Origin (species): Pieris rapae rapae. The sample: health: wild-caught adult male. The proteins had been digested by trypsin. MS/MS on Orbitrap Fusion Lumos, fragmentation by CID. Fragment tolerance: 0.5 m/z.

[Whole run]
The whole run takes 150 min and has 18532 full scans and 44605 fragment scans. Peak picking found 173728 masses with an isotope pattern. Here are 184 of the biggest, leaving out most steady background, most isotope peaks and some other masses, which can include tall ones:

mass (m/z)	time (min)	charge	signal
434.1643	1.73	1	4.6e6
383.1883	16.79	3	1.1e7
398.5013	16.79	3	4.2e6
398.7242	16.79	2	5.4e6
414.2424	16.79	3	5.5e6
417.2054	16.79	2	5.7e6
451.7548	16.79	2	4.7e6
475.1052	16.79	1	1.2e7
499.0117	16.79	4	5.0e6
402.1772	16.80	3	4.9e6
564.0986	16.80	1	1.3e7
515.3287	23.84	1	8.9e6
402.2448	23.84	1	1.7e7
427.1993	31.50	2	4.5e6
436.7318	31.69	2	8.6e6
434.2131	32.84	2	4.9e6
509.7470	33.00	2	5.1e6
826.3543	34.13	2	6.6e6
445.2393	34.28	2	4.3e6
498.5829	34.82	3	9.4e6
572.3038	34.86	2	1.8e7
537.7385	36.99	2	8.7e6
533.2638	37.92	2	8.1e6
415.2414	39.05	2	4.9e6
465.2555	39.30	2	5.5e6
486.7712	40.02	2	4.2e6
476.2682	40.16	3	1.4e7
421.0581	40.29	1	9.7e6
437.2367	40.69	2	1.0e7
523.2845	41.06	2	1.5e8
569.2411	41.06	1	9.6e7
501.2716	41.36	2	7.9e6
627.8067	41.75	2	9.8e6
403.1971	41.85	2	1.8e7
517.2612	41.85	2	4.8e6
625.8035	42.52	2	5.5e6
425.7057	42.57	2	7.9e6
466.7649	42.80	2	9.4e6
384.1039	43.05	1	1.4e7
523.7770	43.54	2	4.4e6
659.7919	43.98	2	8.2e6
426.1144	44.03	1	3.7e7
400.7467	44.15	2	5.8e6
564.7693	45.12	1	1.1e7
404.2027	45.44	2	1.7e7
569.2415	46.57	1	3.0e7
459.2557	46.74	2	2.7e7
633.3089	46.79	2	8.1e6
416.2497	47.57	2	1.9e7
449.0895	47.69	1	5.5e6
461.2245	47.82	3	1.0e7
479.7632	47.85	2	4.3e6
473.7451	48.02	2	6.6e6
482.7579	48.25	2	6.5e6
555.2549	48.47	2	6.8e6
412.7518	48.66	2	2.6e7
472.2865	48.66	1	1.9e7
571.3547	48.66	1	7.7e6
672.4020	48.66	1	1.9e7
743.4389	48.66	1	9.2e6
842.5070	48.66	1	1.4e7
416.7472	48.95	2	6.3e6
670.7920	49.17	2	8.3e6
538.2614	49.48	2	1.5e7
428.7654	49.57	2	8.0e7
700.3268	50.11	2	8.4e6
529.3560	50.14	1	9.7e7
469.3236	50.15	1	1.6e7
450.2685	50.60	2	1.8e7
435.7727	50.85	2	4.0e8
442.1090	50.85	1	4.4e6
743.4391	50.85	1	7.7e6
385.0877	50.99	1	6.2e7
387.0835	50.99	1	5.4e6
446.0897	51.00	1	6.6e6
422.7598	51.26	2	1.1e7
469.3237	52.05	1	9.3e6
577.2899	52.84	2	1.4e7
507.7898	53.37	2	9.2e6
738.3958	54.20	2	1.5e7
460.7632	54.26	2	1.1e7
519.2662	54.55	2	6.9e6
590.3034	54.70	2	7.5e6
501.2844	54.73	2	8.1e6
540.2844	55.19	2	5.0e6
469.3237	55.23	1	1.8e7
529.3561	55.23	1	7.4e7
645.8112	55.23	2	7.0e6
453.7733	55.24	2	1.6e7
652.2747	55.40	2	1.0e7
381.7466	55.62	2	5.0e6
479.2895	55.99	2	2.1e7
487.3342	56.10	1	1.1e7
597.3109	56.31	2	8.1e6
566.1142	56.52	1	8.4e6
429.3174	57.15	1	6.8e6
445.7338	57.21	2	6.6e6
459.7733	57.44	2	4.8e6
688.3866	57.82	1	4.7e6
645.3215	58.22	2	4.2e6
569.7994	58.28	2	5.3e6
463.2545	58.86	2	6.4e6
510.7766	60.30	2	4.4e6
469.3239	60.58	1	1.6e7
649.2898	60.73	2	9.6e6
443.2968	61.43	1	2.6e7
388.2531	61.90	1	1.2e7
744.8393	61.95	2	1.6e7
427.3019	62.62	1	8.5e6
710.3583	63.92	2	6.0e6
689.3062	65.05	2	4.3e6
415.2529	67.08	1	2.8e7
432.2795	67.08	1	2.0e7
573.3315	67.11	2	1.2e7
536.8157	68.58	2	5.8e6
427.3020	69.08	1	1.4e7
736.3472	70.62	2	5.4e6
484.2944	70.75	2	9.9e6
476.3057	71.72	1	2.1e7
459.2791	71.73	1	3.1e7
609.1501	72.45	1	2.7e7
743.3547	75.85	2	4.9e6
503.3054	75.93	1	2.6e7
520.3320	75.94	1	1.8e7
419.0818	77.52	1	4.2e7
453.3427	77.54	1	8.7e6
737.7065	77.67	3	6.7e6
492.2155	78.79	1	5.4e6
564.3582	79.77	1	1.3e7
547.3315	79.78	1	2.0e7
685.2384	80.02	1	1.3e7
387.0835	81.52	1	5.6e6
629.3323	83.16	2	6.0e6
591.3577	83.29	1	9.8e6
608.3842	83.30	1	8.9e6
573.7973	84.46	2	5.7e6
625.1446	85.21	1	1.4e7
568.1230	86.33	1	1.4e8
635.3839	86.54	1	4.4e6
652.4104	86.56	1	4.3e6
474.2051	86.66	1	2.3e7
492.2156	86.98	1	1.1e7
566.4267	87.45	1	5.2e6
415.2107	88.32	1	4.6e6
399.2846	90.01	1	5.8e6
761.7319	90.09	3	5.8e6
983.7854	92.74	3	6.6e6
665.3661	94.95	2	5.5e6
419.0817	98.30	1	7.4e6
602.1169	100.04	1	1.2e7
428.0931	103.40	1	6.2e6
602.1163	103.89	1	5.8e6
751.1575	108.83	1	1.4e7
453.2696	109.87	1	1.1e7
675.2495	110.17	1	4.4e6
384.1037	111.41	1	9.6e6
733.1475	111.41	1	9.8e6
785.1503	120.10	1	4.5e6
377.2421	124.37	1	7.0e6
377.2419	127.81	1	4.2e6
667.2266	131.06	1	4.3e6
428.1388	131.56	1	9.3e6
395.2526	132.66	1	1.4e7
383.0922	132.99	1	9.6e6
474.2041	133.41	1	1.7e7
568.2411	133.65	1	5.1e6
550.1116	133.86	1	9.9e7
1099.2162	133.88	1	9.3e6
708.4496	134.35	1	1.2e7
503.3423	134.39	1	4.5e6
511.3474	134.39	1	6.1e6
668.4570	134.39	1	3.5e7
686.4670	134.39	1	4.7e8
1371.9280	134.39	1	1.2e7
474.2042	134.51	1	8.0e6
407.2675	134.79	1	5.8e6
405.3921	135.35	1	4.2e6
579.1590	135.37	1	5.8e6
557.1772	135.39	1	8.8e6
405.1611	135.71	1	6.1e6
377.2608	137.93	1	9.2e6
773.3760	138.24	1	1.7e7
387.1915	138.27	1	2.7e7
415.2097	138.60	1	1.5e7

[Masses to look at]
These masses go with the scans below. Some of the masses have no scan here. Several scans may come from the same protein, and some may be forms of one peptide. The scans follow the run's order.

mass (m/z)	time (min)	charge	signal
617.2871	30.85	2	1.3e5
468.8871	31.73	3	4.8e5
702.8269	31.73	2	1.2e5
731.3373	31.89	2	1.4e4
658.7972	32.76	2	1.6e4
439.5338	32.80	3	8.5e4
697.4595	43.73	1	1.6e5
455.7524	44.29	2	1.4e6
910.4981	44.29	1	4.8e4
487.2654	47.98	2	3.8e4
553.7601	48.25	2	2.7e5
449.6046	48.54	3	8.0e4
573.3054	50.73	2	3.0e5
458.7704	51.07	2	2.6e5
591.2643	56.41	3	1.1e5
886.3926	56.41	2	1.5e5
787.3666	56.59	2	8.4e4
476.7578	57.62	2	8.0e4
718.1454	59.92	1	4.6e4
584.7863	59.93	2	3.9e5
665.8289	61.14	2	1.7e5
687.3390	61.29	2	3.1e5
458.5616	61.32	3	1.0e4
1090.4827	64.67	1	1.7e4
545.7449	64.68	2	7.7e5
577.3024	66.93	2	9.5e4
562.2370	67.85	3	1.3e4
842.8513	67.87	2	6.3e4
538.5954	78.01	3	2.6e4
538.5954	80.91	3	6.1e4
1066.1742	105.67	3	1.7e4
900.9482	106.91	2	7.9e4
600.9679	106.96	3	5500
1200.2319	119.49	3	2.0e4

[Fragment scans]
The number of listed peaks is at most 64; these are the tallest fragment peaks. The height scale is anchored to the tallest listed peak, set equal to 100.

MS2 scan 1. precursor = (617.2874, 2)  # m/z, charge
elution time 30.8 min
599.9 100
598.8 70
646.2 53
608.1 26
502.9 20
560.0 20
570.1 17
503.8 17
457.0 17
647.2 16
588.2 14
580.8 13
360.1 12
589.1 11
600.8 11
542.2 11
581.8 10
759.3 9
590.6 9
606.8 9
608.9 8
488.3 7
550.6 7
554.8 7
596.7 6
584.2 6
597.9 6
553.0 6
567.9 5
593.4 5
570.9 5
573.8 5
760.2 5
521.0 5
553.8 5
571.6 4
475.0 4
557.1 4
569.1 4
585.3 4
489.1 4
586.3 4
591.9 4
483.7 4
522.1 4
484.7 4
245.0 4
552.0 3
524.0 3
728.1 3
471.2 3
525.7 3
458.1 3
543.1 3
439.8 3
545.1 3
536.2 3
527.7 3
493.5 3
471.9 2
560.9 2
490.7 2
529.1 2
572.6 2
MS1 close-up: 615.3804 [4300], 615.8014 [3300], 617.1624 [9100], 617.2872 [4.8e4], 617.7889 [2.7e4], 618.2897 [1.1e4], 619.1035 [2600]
Fragment ions: 360.1 = y3+, 457.0 = b4-H2O+, 458.1 = b4-H2O+ M+1, 471.2 = y4-NH3+, 475.0 = b4+, 488.3 = y4+, 570.1 = b5-H2O+, 588.2 = b5+, 608.1 = p-H2O++, 646.2 = y6+, 647.2 = y6+ M+1, 759.3 = y7+, 760.2 = y7+ M+1
Matches:
* ETDEIGTQGQR - confident

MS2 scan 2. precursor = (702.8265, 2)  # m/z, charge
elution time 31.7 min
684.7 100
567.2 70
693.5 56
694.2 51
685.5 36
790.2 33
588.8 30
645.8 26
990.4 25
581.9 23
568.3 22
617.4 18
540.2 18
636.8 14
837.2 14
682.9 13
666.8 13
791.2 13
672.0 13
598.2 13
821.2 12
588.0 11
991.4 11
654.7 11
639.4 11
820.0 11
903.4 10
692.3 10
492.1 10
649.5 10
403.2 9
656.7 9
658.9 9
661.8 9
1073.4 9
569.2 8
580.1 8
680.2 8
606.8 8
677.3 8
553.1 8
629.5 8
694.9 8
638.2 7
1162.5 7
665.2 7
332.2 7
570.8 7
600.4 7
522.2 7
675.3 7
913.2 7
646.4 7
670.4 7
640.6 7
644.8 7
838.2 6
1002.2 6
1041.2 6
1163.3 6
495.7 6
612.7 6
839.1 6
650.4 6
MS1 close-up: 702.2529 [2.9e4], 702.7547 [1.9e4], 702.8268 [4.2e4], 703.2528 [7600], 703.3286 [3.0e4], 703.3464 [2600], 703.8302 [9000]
Fragment ions: 332.2 = y3+, 403.2 = y4+, 495.7 = y9++, 522.2 = y5-H2O+, 540.2 = y5+, 553.1 = y10++, 581.9 = y11++, 598.2 = b7-NH3+, 617.4 = y12++, 693.5 = p-H2O++, 790.2 = y7+, 791.2 = y7+ M+1, 903.4 = y8+, 990.4 = y9+, 991.4 = y9+ M+1, 1002.2 = b10+, 1073.4 = b11+, 1162.5 = y11+, 1163.3 = y11+ M+1
Matches:
* GNAGDSLSYHAGQK - confident

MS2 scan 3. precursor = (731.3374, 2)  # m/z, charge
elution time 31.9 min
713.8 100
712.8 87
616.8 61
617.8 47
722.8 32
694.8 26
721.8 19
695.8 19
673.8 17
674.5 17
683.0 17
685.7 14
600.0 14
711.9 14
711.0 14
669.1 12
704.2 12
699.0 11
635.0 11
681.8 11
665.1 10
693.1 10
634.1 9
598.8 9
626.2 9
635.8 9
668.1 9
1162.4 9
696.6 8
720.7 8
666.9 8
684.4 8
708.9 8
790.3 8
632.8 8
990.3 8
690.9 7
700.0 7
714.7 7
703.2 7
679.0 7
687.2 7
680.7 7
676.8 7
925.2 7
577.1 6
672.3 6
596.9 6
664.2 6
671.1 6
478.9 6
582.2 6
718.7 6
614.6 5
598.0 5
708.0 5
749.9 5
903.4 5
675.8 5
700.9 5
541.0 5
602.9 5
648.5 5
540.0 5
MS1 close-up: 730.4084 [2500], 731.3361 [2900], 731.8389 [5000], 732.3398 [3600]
Fragment ions: 672.3 = b7+, 674.5 = y13++, 703.2 = y6+, 722.8 = p-H2O++, 790.3 = y7+, 903.4 = y8+, 1162.4 = y11+
Matches:
* [Carbamidomethyl]-GNAGDSLSYHAGQK - unlikely

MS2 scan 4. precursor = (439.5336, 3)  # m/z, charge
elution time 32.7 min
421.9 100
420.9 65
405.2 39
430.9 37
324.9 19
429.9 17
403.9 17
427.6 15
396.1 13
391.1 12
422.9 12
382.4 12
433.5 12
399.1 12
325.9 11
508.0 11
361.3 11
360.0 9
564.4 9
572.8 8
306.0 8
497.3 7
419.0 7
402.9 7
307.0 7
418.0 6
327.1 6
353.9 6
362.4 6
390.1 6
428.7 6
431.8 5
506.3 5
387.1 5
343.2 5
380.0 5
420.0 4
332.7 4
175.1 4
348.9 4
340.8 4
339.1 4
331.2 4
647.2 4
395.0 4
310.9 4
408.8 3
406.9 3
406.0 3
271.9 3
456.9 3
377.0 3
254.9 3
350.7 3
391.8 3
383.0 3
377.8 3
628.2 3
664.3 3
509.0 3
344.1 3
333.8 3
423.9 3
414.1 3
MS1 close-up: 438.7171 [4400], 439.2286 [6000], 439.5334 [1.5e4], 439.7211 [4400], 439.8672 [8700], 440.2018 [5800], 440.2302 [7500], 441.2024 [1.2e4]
Fragment ions: 175.1 = y1+, 306.0 = y2+, 382.4 = y9+++, 396.1 = b7-H2O++, 403.9 = y3-NH3+, 405.2 = b7++, 420.9 = y3+, 433.5 = p-H2O+++, 508.0 = y4+, 509.0 = y4+ M+1
Matches:
* ATQHELESDMR - probable

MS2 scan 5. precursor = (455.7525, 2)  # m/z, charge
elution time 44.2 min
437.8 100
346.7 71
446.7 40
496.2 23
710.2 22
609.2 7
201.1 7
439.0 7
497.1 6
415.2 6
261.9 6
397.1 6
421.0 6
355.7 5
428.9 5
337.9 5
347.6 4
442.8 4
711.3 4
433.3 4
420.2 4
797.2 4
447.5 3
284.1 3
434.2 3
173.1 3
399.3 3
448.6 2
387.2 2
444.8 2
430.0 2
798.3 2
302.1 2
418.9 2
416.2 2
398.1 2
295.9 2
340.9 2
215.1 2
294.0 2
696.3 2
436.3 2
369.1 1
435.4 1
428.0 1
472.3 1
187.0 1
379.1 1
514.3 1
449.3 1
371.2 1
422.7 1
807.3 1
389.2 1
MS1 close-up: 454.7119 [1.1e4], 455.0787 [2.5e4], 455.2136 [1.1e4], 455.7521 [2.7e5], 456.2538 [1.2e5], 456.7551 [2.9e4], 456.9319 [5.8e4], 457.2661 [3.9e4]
Fragment ions: 173.1 = a2+, 201.1 = b2+, 284.1 = b3-H2O+, 337.9 = y2+, 346.7 = y6-H2O++, 355.7 = y6++, 387.2 = a4+, 397.1 = b4-H2O+, 398.1 = b4-H2O+ M+1, 415.2 = b4+, 416.2 = b4+ M+1, 439.0 = y3+, 446.7 = p-H2O++, 496.2 = y4+, 497.1 = y4+ M+1, 609.2 = y5+, 710.2 = y6+, 711.3 = y6+ M+1, 797.2 = y7+, 798.3 = y7+ M+1
Matches:
* ISTLGTYR - confident

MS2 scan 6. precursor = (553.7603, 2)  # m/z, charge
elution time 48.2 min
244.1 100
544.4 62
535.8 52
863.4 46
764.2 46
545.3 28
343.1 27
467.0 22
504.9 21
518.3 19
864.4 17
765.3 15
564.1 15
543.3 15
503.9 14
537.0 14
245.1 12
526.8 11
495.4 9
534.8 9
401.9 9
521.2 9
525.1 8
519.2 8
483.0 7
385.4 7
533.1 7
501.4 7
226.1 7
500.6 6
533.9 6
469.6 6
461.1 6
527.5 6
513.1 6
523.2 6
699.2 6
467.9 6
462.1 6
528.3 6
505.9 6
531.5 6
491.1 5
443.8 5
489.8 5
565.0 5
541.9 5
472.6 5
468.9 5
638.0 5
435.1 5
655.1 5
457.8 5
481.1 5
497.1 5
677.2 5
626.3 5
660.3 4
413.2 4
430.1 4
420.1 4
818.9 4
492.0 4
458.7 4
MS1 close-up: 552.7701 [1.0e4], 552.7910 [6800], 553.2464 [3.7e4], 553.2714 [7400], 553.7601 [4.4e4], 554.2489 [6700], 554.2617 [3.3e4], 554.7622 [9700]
Fragment ions: 244.1 = b2+, 343.1 = b3+, 413.2 = b4-NH3+, 430.1 = b4+, 435.1 = y3+, 525.1 = b5-H2O+, 543.3 = b5+, 544.4 = p-H2O++, 564.1 = y4+, 565.0 = y4+ M+1, 660.3 = y5-NH3+, 677.2 = y5+, 764.2 = y6+, 765.3 = y6+ M+1, 863.4 = y7+, 864.4 = y7+ M+1
Matches:
* NEVSIEMER - confident

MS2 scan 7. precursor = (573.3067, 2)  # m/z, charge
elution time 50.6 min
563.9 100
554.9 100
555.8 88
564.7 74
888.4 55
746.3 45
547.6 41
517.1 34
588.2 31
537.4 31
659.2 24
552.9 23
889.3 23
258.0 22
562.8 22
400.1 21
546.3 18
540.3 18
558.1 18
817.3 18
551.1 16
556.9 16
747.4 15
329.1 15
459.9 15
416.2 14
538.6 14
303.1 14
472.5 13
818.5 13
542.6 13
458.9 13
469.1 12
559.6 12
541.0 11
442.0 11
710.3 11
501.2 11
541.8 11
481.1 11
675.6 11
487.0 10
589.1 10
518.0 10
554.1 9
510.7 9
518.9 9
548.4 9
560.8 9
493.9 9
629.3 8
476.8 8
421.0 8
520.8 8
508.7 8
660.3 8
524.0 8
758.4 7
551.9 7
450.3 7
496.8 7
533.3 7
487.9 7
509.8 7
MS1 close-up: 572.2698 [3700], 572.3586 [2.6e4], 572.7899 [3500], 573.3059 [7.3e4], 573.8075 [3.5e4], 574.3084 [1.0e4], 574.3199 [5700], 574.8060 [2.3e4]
Fragment ions: 258.0 = b2+, 303.1 = y2+, 329.1 = b3+, 400.1 = b4+, 416.2 = y3+, 469.1 = b5-H2O+, 517.1 = y4+, 518.0 = y4+ M+1, 558.1 = b6+, 563.9 = p-H2O++, 588.2 = y5+, 589.1 = y5+ M+1, 629.3 = b7+, 659.2 = y6+, 660.3 = y6+ M+1, 746.3 = y7+, 747.4 = y7+ M+1, 817.3 = y8+, 888.4 = y9+, 889.3 = y9+ M+1
Matches:
* WAAASAATLQR - confident

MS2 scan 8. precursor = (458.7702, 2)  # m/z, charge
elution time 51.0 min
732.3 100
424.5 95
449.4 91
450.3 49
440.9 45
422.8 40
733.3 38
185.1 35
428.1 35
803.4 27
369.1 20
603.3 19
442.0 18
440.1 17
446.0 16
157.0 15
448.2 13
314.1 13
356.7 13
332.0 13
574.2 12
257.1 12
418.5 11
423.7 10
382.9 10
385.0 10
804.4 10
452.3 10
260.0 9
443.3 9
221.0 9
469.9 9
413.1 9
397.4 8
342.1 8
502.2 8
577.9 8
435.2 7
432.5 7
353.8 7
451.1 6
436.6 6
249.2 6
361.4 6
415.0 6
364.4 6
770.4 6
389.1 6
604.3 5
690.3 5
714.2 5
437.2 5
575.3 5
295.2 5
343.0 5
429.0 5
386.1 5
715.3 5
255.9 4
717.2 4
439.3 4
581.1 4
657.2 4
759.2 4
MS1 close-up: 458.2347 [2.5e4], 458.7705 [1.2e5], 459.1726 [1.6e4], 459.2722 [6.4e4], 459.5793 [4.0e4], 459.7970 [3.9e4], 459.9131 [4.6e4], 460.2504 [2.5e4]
Fragment ions: 157.0 = a2+, 185.1 = b2+, 260.0 = y2+, 314.1 = b3+, 389.1 = y3+, 449.4 = p-H2O++, 502.2 = y4+, 603.3 = y5+, 604.3 = y5+ M+1, 657.2 = b6+, 732.3 = y6+, 733.3 = y6+ M+1, 770.4 = b7+, 803.4 = y7+, 804.4 = y7+ M+1
Matches:
* IAETIEIK - confident

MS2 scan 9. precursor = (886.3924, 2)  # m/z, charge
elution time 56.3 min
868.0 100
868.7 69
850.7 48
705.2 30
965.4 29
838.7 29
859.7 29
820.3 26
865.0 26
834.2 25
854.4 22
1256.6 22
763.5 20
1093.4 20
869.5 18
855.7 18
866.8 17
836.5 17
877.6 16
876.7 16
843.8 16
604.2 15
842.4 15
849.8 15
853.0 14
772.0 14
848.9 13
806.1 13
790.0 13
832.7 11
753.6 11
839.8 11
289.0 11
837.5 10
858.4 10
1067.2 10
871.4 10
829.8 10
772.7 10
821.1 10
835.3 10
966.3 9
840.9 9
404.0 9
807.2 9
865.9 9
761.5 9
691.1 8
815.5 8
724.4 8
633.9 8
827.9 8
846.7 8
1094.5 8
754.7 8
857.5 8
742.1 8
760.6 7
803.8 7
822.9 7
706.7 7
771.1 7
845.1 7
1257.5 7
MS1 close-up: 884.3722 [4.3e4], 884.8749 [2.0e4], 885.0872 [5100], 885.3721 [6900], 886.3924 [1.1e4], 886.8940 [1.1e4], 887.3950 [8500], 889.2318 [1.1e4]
Fragment ions: 289.0 = y2+, 404.0 = y3+, 604.2 = y5+, 705.2 = y6+, 834.2 = y7+, 835.3 = y7+ M+1, 877.6 = p-H2O++, 965.4 = y8+, 966.3 = y8+ M+1, 1067.2 = b9+, 1093.4 = y9+, 1094.5 = y9+ M+1, 1256.6 = y10+, 1257.5 = y10+ M+1
Matches:
* VEGTEYQMETSLDNR - confident

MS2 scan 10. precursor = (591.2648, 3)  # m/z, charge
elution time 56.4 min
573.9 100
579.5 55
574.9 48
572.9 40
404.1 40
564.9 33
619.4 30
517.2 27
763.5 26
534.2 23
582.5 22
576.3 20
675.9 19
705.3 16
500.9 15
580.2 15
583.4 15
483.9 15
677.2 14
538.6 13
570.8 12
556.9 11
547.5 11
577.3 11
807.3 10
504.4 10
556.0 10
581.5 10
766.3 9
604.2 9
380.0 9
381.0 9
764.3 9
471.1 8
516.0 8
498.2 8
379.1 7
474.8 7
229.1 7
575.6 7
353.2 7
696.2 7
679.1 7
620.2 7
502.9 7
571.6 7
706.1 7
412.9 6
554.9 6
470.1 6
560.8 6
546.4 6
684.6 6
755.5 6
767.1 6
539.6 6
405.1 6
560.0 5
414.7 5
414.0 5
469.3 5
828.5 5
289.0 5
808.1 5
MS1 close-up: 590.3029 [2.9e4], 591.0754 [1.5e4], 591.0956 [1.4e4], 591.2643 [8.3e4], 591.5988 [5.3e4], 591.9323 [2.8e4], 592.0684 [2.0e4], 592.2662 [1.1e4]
The same neutral mass as scan 9, at another charge and at about the same time. The peaks in common include scan 9's y2+, y3+, y5+ and y6+.
Fragment ions: 229.1 = b2+, 289.0 = y2+, 404.1 = y3+, 405.1 = y3+ M+1, 498.2 = b5-H2O+, 516.0 = b5+, 517.2 = y4+, 534.2 = b9++, 547.5 = y9++, 604.2 = y5+, 619.4 = b11-H2O++, 675.9 = b12-H2O++, 679.1 = b6+, 705.3 = y6+, 706.1 = y6+ M+1, 807.3 = b7+, 808.1 = b7+ M+1
Matches:
* VEGTEYQMETSLDNR - confident

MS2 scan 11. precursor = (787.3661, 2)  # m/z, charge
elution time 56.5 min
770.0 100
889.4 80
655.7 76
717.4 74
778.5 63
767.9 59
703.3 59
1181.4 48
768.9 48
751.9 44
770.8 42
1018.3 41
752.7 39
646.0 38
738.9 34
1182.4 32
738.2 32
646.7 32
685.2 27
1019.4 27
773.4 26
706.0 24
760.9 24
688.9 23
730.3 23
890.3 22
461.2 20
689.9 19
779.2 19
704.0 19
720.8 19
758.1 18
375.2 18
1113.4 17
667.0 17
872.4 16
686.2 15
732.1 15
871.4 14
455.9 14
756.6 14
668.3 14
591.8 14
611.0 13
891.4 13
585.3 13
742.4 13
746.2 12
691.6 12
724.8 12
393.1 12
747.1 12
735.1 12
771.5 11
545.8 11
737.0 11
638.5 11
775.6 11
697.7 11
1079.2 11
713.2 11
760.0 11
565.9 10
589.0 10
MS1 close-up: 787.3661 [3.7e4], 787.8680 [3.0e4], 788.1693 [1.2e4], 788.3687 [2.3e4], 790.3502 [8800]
Fragment ions: 375.2 = b3-H2O+, 393.1 = b3+, 461.2 = y4+, 655.7 = y10++, 667.0 = b5-H2O+, 685.2 = b5+, 686.2 = b5+ M+1, 703.3 = y6+, 706.0 = y11++, 778.5 = p-H2O++, 871.4 = b6+ or y7-H2O+, 872.4 = y7-NH3+, 889.4 = y7+, 890.3 = y7+ M+1, 1018.3 = y8+, 1019.4 = y8+ M+1, 1113.4 = b8+, 1181.4 = y9+, 1182.4 = y9+ M+1
Matches:
* YTQYEWNQNSIK - confident

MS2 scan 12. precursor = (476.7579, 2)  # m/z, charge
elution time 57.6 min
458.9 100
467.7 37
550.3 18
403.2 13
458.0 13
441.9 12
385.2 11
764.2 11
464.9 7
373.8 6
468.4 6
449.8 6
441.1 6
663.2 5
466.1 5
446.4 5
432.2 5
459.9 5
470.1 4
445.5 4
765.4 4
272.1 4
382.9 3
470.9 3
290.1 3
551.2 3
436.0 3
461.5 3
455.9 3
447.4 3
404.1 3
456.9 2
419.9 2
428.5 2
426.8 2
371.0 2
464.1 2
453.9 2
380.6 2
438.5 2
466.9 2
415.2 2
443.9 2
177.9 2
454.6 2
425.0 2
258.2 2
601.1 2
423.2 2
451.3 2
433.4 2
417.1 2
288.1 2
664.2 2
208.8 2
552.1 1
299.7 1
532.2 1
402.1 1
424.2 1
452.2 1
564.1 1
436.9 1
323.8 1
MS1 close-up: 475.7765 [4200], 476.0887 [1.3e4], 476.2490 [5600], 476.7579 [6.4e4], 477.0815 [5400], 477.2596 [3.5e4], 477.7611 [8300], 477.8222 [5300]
Fragment ions: 385.2 = b4-H2O+ or y3-H2O+, 403.2 = y3+ or b4+, 467.7 = p-H2O++, 550.3 = y4+ or b5+, 764.2 = y6+, 765.4 = y6+ M+1
Matches:
* STTLFIDR - confident

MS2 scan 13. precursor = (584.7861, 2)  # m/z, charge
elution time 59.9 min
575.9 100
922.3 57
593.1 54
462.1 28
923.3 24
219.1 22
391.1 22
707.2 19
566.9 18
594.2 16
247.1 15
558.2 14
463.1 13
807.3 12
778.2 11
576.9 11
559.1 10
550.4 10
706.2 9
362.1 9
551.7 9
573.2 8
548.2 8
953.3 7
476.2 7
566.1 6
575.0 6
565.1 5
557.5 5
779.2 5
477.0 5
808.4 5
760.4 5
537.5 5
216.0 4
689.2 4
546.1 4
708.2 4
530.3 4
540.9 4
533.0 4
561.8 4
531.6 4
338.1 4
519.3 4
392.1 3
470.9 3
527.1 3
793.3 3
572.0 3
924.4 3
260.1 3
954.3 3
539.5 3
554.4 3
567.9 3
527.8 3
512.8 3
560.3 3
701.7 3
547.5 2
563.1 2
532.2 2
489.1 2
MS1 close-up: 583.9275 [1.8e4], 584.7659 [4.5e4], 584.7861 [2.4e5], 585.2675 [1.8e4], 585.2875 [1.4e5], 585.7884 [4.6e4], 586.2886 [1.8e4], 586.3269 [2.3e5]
Fragment ions: 219.1 = a2+, 247.1 = b2+, 362.1 = b3+, 391.1 = y3+, 392.1 = y3+ M+1, 462.1 = y4+, 463.1 = b4+, 548.2 = a5+, 558.2 = b5-H2O+, 575.9 = p-H2O++, 593.1 = y5+, 594.2 = y5+ M+1, 706.2 = y6+, 707.2 = b6+, 708.2 = b6+ M+1, 778.2 = b7+, 779.2 = b7+ M+1, 807.3 = y7+, 808.4 = y7+ M+1, 922.3 = y8+, 923.3 = y8+ M+1
Matches:
* FVDTLMASER - confident

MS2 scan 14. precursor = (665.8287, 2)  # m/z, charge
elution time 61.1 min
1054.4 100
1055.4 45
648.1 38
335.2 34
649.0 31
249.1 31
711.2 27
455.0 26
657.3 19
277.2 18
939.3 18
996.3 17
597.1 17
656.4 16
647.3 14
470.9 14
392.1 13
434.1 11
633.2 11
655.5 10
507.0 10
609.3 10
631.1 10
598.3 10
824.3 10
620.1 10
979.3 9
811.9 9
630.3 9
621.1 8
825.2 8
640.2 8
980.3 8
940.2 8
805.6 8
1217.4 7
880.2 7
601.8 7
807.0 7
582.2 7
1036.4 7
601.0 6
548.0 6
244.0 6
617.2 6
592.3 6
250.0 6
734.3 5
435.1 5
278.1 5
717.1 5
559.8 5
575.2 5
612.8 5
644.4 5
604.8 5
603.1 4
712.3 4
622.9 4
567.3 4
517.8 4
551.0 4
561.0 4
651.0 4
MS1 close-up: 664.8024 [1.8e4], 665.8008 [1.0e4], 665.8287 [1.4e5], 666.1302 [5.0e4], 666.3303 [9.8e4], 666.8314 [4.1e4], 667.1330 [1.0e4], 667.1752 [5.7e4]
Fragment ions: 249.1 = a2+, 277.2 = b2+, 335.2 = y3+, 392.1 = b3+, 434.1 = y4+, 507.0 = b4+, 592.3 = a5+, 597.1 = y5+, 609.3 = y10++, 620.1 = b5+, 711.2 = y6+, 712.3 = y6+ M+1, 717.1 = b6-NH3+, 734.3 = b6+, 824.3 = y7+, 880.2 = b7-NH3+, 939.3 = y8+, 940.2 = y8+ M+1, 979.3 = b8-NH3+, 996.3 = b8+, 1036.4 = y9-H2O+, 1054.4 = y9+, 1055.4 = y9+ M+1, 1217.4 = y10+
Matches:
* LYDDLNYVSTK - confident

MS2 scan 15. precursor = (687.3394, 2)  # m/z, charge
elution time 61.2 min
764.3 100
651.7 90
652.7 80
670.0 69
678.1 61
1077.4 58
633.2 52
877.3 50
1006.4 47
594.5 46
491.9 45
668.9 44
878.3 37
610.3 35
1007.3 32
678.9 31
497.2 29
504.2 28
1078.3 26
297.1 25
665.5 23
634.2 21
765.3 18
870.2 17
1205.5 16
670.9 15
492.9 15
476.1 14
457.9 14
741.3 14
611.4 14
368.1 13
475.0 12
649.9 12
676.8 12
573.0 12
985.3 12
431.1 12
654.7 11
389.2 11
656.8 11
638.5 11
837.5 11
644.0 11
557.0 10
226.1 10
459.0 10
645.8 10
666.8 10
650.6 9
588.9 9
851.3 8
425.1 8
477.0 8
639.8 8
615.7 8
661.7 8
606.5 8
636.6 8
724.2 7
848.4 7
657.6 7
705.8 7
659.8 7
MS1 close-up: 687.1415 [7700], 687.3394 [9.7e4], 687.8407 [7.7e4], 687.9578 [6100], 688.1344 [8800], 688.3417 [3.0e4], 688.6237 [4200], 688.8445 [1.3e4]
Fragment ions: 297.1 = b3+, 368.1 = b4+, 389.2 = y3+, 497.2 = b5+, 504.2 = y4+, 610.3 = b6+, 611.4 = b6+ M+1, 633.2 = y5+, 634.2 = y5+ M+1, 651.7 = y11++, 678.1 = p-H2O++, 724.2 = b7-NH3+, 741.3 = b7+, 764.3 = y6+, 765.3 = y6+ M+1, 870.2 = b8+, 877.3 = y7+, 985.3 = b9+, 1006.4 = y8+, 1007.3 = y8+ M+1, 1077.4 = y9+, 1078.3 = y9+ M+1, 1205.5 = y10+
Matches:
* APQAEIMEDTLR - confident

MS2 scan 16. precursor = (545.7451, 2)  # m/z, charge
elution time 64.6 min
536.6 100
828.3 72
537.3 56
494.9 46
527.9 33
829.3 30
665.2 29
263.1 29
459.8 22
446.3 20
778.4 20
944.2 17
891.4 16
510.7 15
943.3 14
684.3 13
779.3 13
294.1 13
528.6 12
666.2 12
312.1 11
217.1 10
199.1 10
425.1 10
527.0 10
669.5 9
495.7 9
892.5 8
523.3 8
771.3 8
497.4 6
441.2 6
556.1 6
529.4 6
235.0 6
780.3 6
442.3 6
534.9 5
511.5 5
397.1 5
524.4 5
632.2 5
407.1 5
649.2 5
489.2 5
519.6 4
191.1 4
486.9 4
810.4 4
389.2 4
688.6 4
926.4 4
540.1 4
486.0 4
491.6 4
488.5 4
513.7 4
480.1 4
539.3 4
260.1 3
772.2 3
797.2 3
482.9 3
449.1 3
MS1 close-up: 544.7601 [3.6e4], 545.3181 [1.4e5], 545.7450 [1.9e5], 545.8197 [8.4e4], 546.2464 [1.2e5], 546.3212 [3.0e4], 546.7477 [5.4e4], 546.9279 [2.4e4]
Fragment ions: 235.0 = a2+, 263.1 = b2+, 294.1 = y2+, 389.2 = b4-H2O+, 407.1 = b4+, 441.2 = y3+, 536.6 = p-H2O++, 539.3 = y4-NH3+, 556.1 = y4+, 632.2 = b6-H2O+, 684.3 = y5+, 771.3 = y6+, 772.2 = y6+ M+1, 797.2 = b7+, 828.3 = y7+, 829.3 = y7+ M+1, 943.3 = y8+, 944.2 = b8+
Matches:
* FDGSQDFFK - confident

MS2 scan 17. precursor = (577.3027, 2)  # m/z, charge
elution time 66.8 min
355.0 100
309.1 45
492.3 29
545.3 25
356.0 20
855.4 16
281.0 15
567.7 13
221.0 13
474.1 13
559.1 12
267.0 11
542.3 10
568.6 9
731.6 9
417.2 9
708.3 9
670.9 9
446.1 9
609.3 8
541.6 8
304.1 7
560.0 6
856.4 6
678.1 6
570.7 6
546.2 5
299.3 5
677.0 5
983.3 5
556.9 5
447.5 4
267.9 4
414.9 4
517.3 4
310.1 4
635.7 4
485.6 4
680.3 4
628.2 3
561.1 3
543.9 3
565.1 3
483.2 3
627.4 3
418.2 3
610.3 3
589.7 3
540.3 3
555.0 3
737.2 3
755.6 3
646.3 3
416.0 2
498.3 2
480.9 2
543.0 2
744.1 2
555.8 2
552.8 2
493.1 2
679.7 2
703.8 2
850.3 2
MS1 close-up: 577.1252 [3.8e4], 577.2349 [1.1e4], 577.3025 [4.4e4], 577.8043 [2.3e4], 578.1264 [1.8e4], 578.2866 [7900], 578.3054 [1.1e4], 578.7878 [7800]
Fragment ions: 281.0 = b3-H2O+, 299.3 = b3+, 304.1 = y2+, 355.0 = y6++, 417.2 = y3+, 446.1 = b4+, 474.1 = y4+, 492.3 = y8++, 545.3 = y5+, 546.2 = y5+ M+1, 609.3 = b5+, 610.3 = b5+ M+1, 680.3 = b6+, 708.3 = y6+, 737.2 = b7+, 850.3 = b8+, 855.4 = y7+, 856.4 = y7+ M+1
Matches:
* GLQFYAGIER - confident

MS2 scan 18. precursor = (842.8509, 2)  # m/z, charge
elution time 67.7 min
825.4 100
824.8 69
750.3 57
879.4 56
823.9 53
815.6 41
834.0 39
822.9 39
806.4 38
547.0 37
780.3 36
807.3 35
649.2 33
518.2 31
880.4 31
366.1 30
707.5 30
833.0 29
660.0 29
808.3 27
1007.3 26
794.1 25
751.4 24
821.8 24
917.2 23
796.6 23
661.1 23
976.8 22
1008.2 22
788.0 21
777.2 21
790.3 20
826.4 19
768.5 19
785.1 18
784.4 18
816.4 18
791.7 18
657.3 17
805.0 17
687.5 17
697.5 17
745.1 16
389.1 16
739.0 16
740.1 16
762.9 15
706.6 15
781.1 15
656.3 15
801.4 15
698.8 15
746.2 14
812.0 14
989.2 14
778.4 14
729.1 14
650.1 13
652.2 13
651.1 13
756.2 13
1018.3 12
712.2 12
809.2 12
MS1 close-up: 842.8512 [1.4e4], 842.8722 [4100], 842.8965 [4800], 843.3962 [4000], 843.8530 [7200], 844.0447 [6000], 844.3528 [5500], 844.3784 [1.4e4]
Fragment ions: 389.1 = y3+, 518.2 = y4+, 547.0 = b4-H2O+, 649.2 = y5+, 750.3 = y6+, 751.4 = y6+ M+1, 834.0 = p-H2O++, 879.4 = y7+, 880.4 = y7+ M+1, 1007.3 = y8+, 1018.3 = b8-H2O+
Matches:
* EC[Carbamidomethyl]C[Carbamidomethyl]DLQETMETLR - confident

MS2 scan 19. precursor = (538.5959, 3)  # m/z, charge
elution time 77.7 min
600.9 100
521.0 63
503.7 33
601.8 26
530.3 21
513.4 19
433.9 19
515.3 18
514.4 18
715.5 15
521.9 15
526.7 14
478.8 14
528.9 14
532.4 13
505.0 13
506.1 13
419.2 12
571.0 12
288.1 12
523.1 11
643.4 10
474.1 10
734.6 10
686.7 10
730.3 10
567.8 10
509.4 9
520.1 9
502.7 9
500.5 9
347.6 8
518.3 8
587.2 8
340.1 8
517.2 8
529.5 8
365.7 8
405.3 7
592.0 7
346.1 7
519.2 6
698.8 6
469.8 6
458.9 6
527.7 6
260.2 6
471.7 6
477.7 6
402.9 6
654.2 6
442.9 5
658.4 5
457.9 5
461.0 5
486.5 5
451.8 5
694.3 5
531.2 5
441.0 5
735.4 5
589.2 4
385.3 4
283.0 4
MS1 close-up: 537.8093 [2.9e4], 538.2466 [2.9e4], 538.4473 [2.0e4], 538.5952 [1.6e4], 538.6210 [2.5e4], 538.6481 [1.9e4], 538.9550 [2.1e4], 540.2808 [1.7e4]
Fragment ions: 419.2 = y3+, 433.9 = y7++, 686.7 = y12++, 694.3 = y5+
Matches:
* EILAHLAGDC[Carbamidomethyl]DPFR - probable

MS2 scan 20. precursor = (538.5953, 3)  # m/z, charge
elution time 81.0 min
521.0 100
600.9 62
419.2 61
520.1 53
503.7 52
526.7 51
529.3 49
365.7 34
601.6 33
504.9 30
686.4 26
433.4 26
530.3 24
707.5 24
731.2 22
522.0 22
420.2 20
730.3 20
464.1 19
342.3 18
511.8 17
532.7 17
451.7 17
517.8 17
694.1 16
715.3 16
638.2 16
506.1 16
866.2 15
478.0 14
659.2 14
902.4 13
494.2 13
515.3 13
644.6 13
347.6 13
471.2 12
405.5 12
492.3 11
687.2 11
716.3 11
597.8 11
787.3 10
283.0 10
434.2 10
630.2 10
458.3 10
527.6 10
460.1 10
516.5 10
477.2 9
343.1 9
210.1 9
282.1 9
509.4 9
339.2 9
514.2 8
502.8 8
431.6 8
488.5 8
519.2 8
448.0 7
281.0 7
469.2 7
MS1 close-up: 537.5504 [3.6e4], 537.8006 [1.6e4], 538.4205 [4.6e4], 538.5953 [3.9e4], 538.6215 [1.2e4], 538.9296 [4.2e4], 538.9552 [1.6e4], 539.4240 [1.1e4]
Fragment ions: 365.7 = b7-H2O++, 419.2 = y3+, 420.2 = y3+ M+1, 469.2 = y8++, 532.7 = p-H2O+++, 630.2 = y11++, 686.4 = y12++
Matches:
* EILAHLAGDC[Carbamidomethyl]DPFR - confident

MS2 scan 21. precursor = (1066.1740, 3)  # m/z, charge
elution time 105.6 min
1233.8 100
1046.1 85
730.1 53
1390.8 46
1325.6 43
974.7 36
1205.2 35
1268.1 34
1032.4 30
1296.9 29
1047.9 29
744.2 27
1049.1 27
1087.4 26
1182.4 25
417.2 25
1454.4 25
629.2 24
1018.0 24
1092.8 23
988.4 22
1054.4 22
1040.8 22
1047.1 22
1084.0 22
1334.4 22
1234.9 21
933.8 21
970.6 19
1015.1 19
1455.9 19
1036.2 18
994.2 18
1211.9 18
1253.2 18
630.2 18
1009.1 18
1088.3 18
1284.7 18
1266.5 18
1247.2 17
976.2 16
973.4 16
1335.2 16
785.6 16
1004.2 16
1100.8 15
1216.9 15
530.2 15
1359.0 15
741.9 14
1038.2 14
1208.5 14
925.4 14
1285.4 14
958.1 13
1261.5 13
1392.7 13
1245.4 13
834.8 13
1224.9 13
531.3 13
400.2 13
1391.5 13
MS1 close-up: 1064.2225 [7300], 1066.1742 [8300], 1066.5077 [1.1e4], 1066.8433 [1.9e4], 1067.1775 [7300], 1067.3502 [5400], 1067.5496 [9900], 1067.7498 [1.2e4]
Fragment ions: 400.2 = y3-NH3+, 417.2 = y3+, 530.2 = y4+, 629.2 = y5+, 730.1 = y6+, 973.4 = y8+, 976.2 = b16++, 1084.0 = b19++, 1087.4 = y10+, 1088.3 = y10+ M+1, 1233.8 = b22++, 1245.4 = y12+, 1284.7 = b23++, 1334.4 = b24++, 1390.8 = b25++
Matches:
* IRPDDMEPFYVLC[Carbamidomethyl]DLSSAGGGWTVIQNR - likely

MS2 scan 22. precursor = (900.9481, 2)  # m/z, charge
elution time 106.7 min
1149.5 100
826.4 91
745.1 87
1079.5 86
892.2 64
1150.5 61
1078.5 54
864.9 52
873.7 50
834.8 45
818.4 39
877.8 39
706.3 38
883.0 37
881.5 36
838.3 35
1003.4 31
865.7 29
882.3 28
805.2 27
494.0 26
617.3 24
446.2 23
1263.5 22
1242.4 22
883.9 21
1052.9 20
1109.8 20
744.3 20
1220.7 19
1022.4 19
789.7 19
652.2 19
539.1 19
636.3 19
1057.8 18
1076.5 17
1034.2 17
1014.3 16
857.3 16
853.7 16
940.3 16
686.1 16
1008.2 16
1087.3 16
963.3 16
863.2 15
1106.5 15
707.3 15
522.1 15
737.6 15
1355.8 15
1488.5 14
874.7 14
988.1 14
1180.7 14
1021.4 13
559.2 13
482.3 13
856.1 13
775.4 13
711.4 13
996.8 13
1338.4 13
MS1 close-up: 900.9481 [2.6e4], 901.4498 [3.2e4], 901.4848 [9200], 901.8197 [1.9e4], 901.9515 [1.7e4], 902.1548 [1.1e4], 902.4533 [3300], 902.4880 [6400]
Fragment ions: 446.2 = y4+, 522.1 = b5-NH3+, 539.1 = b5+, 559.2 = y5+, 652.2 = b6+, 706.3 = b7-NH3+, 707.3 = b7-NH3+ M+1, 745.1 = y6+, 892.2 = p-H2O++, 1021.4 = y8+, 1078.5 = y9+, 1149.5 = y10+, 1150.5 = y10+ M+1, 1242.4 = b11+, 1355.8 = b12+
Matches:
* YGFGNLAGEFWLGLEK - confident

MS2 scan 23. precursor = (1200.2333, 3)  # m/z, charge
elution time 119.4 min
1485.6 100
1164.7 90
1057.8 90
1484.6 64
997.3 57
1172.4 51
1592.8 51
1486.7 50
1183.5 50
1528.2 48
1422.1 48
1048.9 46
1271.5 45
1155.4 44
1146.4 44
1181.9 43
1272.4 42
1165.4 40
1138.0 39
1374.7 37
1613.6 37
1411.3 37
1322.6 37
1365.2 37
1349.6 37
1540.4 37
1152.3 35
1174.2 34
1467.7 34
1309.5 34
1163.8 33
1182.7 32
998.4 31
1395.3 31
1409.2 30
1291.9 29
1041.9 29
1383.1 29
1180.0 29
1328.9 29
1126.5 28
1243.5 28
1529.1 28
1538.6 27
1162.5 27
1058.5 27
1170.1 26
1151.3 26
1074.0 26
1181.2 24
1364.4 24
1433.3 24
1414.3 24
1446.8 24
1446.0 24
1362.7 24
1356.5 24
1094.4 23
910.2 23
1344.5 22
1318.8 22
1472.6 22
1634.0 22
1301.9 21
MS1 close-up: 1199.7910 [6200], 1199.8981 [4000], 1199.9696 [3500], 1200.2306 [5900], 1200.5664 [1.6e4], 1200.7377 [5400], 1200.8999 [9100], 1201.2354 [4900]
Fragment ions: 910.2 = y8+, 997.3 = y9+, 998.4 = y9+ M+1, 1057.8 = y18++, 1163.8 = y20++, 1172.4 = b11+, 1183.5 = y10+, 1243.5 = a12+, 1271.5 = b12+, 1272.4 = b12+ M+1, 1344.5 = b24++, 1484.6 = b14+ or y26++, 1528.2 = y27++
Matches:
* AVQMLSDAENLVNVSATEIWDQWSNTNSAFTR picked at isotope +1 - possible
* AVQMLSDAENLVNVSATEIWDQ[Deamidated]WSNTNSAFTR - unlikely

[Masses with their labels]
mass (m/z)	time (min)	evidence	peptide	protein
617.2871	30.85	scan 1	ETDEIGTQGQR	Tektin (A0A821SS91)
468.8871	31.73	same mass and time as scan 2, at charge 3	GNAGDSLSYHAGQK	Fibrinogen C-terminal domain-containing protein (A0A821L785)
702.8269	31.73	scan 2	GNAGDSLSYHAGQK	Fibrinogen C-terminal domain-containing protein (A0A821L785)
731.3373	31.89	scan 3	[Carbamidomethyl]-GNAGDSLSYHAGQK (only a guess)	Fibrinogen C-terminal domain-containing protein (A0A821L785), if the peptide is right
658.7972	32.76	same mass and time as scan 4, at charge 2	ATQHELESDMR	Tektin (A0A821SS91)
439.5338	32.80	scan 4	ATQHELESDMR	Tektin (A0A821SS91)
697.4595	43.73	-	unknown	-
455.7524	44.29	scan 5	ISTLGTYR	Fibrinogen C-terminal domain-containing protein (A0A821L785)
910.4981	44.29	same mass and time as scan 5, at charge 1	ISTLGTYR	Fibrinogen C-terminal domain-containing protein (A0A821L785)
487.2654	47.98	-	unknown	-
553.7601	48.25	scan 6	NEVSIEMER	Tektin (A0A821SS91)
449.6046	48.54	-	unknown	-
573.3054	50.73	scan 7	WAAASAATLQR	Tektin (A0A821SS91)
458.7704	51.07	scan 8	IAETIEIK	Tektin (A0A821SS91)
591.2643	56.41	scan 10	VEGTEYQMETSLDNR	a variant or close relative of Fibrinogen C-terminal domain-containing protein (A0A821L785)
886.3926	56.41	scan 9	VEGTEYQMETSLDNR	a variant or close relative of Fibrinogen C-terminal domain-containing protein (A0A821L785)
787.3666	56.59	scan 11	YTQYEWNQNSIK	Tektin (A0A821SS91)
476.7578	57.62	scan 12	STTLFIDR	Tektin (A0A821SS91)
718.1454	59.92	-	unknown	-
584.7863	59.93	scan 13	FVDTLMASER	Fibrinogen C-terminal domain-containing protein (A0A821L785)
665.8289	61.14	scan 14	LYDDLNYVSTK	Fibrinogen C-terminal domain-containing protein (A0A821L785)
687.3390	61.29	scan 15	APQAEIMEDTLR	Fibrinogen C-terminal domain-containing protein (A0A821L785)
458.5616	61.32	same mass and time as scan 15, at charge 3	APQAEIMEDTLR	Fibrinogen C-terminal domain-containing protein (A0A821L785)
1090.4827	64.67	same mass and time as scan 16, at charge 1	FDGSQDFFK	a variant or close relative of Fibrinogen C-terminal domain-containing protein (A0A821L785)
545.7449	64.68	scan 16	FDGSQDFFK	a variant or close relative of Fibrinogen C-terminal domain-containing protein (A0A821L785)
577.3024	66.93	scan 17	GLQFYAGIER	Tektin (A0A821SS91)
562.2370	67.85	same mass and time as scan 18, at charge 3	EC[Carbamidomethyl]C[Carbamidomethyl]DLQETMETLR	Tektin (A0A821SS91)
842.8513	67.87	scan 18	EC[Carbamidomethyl]C[Carbamidomethyl]DLQETMETLR	Tektin (A0A821SS91)
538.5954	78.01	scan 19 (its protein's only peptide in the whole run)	EILAHLAGDC[Carbamidomethyl]DPFR	Cytochrome c oxidase polypeptide Vb (A0A9P0XAS2) (rests on one peptide)
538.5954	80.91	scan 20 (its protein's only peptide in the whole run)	EILAHLAGDC[Carbamidomethyl]DPFR	Cytochrome c oxidase polypeptide Vb (A0A9P0XAS2) (rests on one peptide)
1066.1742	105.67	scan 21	IRPDDMEPFYVLC[Carbamidomethyl]DLSSAGGGWTVIQNR (uncertain)	Fibrinogen C-terminal domain-containing protein (A0A821L785), if the peptide is right
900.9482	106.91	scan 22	YGFGNLAGEFWLGLEK	Fibrinogen C-terminal domain-containing protein (A0A821L785)
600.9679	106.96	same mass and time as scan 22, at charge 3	YGFGNLAGEFWLGLEK	Fibrinogen C-terminal domain-containing protein (A0A821L785)
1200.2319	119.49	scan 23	AVQMLSDAENLVNVSATEIWDQWSNTNSAFTR picked at isotope +1 (uncertain)	Tektin (A0A821SS91), if the peptide is right

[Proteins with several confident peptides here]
- Scans 1, 4, 6, 7, 8, 11, 12, 17 and 18: 9 peptides of Tektin (PMACD_LOCUS8199, A0A821SS91, Pieris macdunnoughi). These scans cover residues 105-116, 141-151, 169-177, 260-270, 291-300, 311-321, 362-369, 434-446 and 474-481 of its 499 residues. Scan 23 may belong here too.
- Scans 2, 5, 9, 10, 13, 14, 15, 16 and 22: 8 peptides of Fibrinogen C-terminal domain-containing protein (PMACD_LOCUS382, A0A821L785, Pieris macdunnoughi) or of its close relatives. Scans 3 and 21 may belong here too.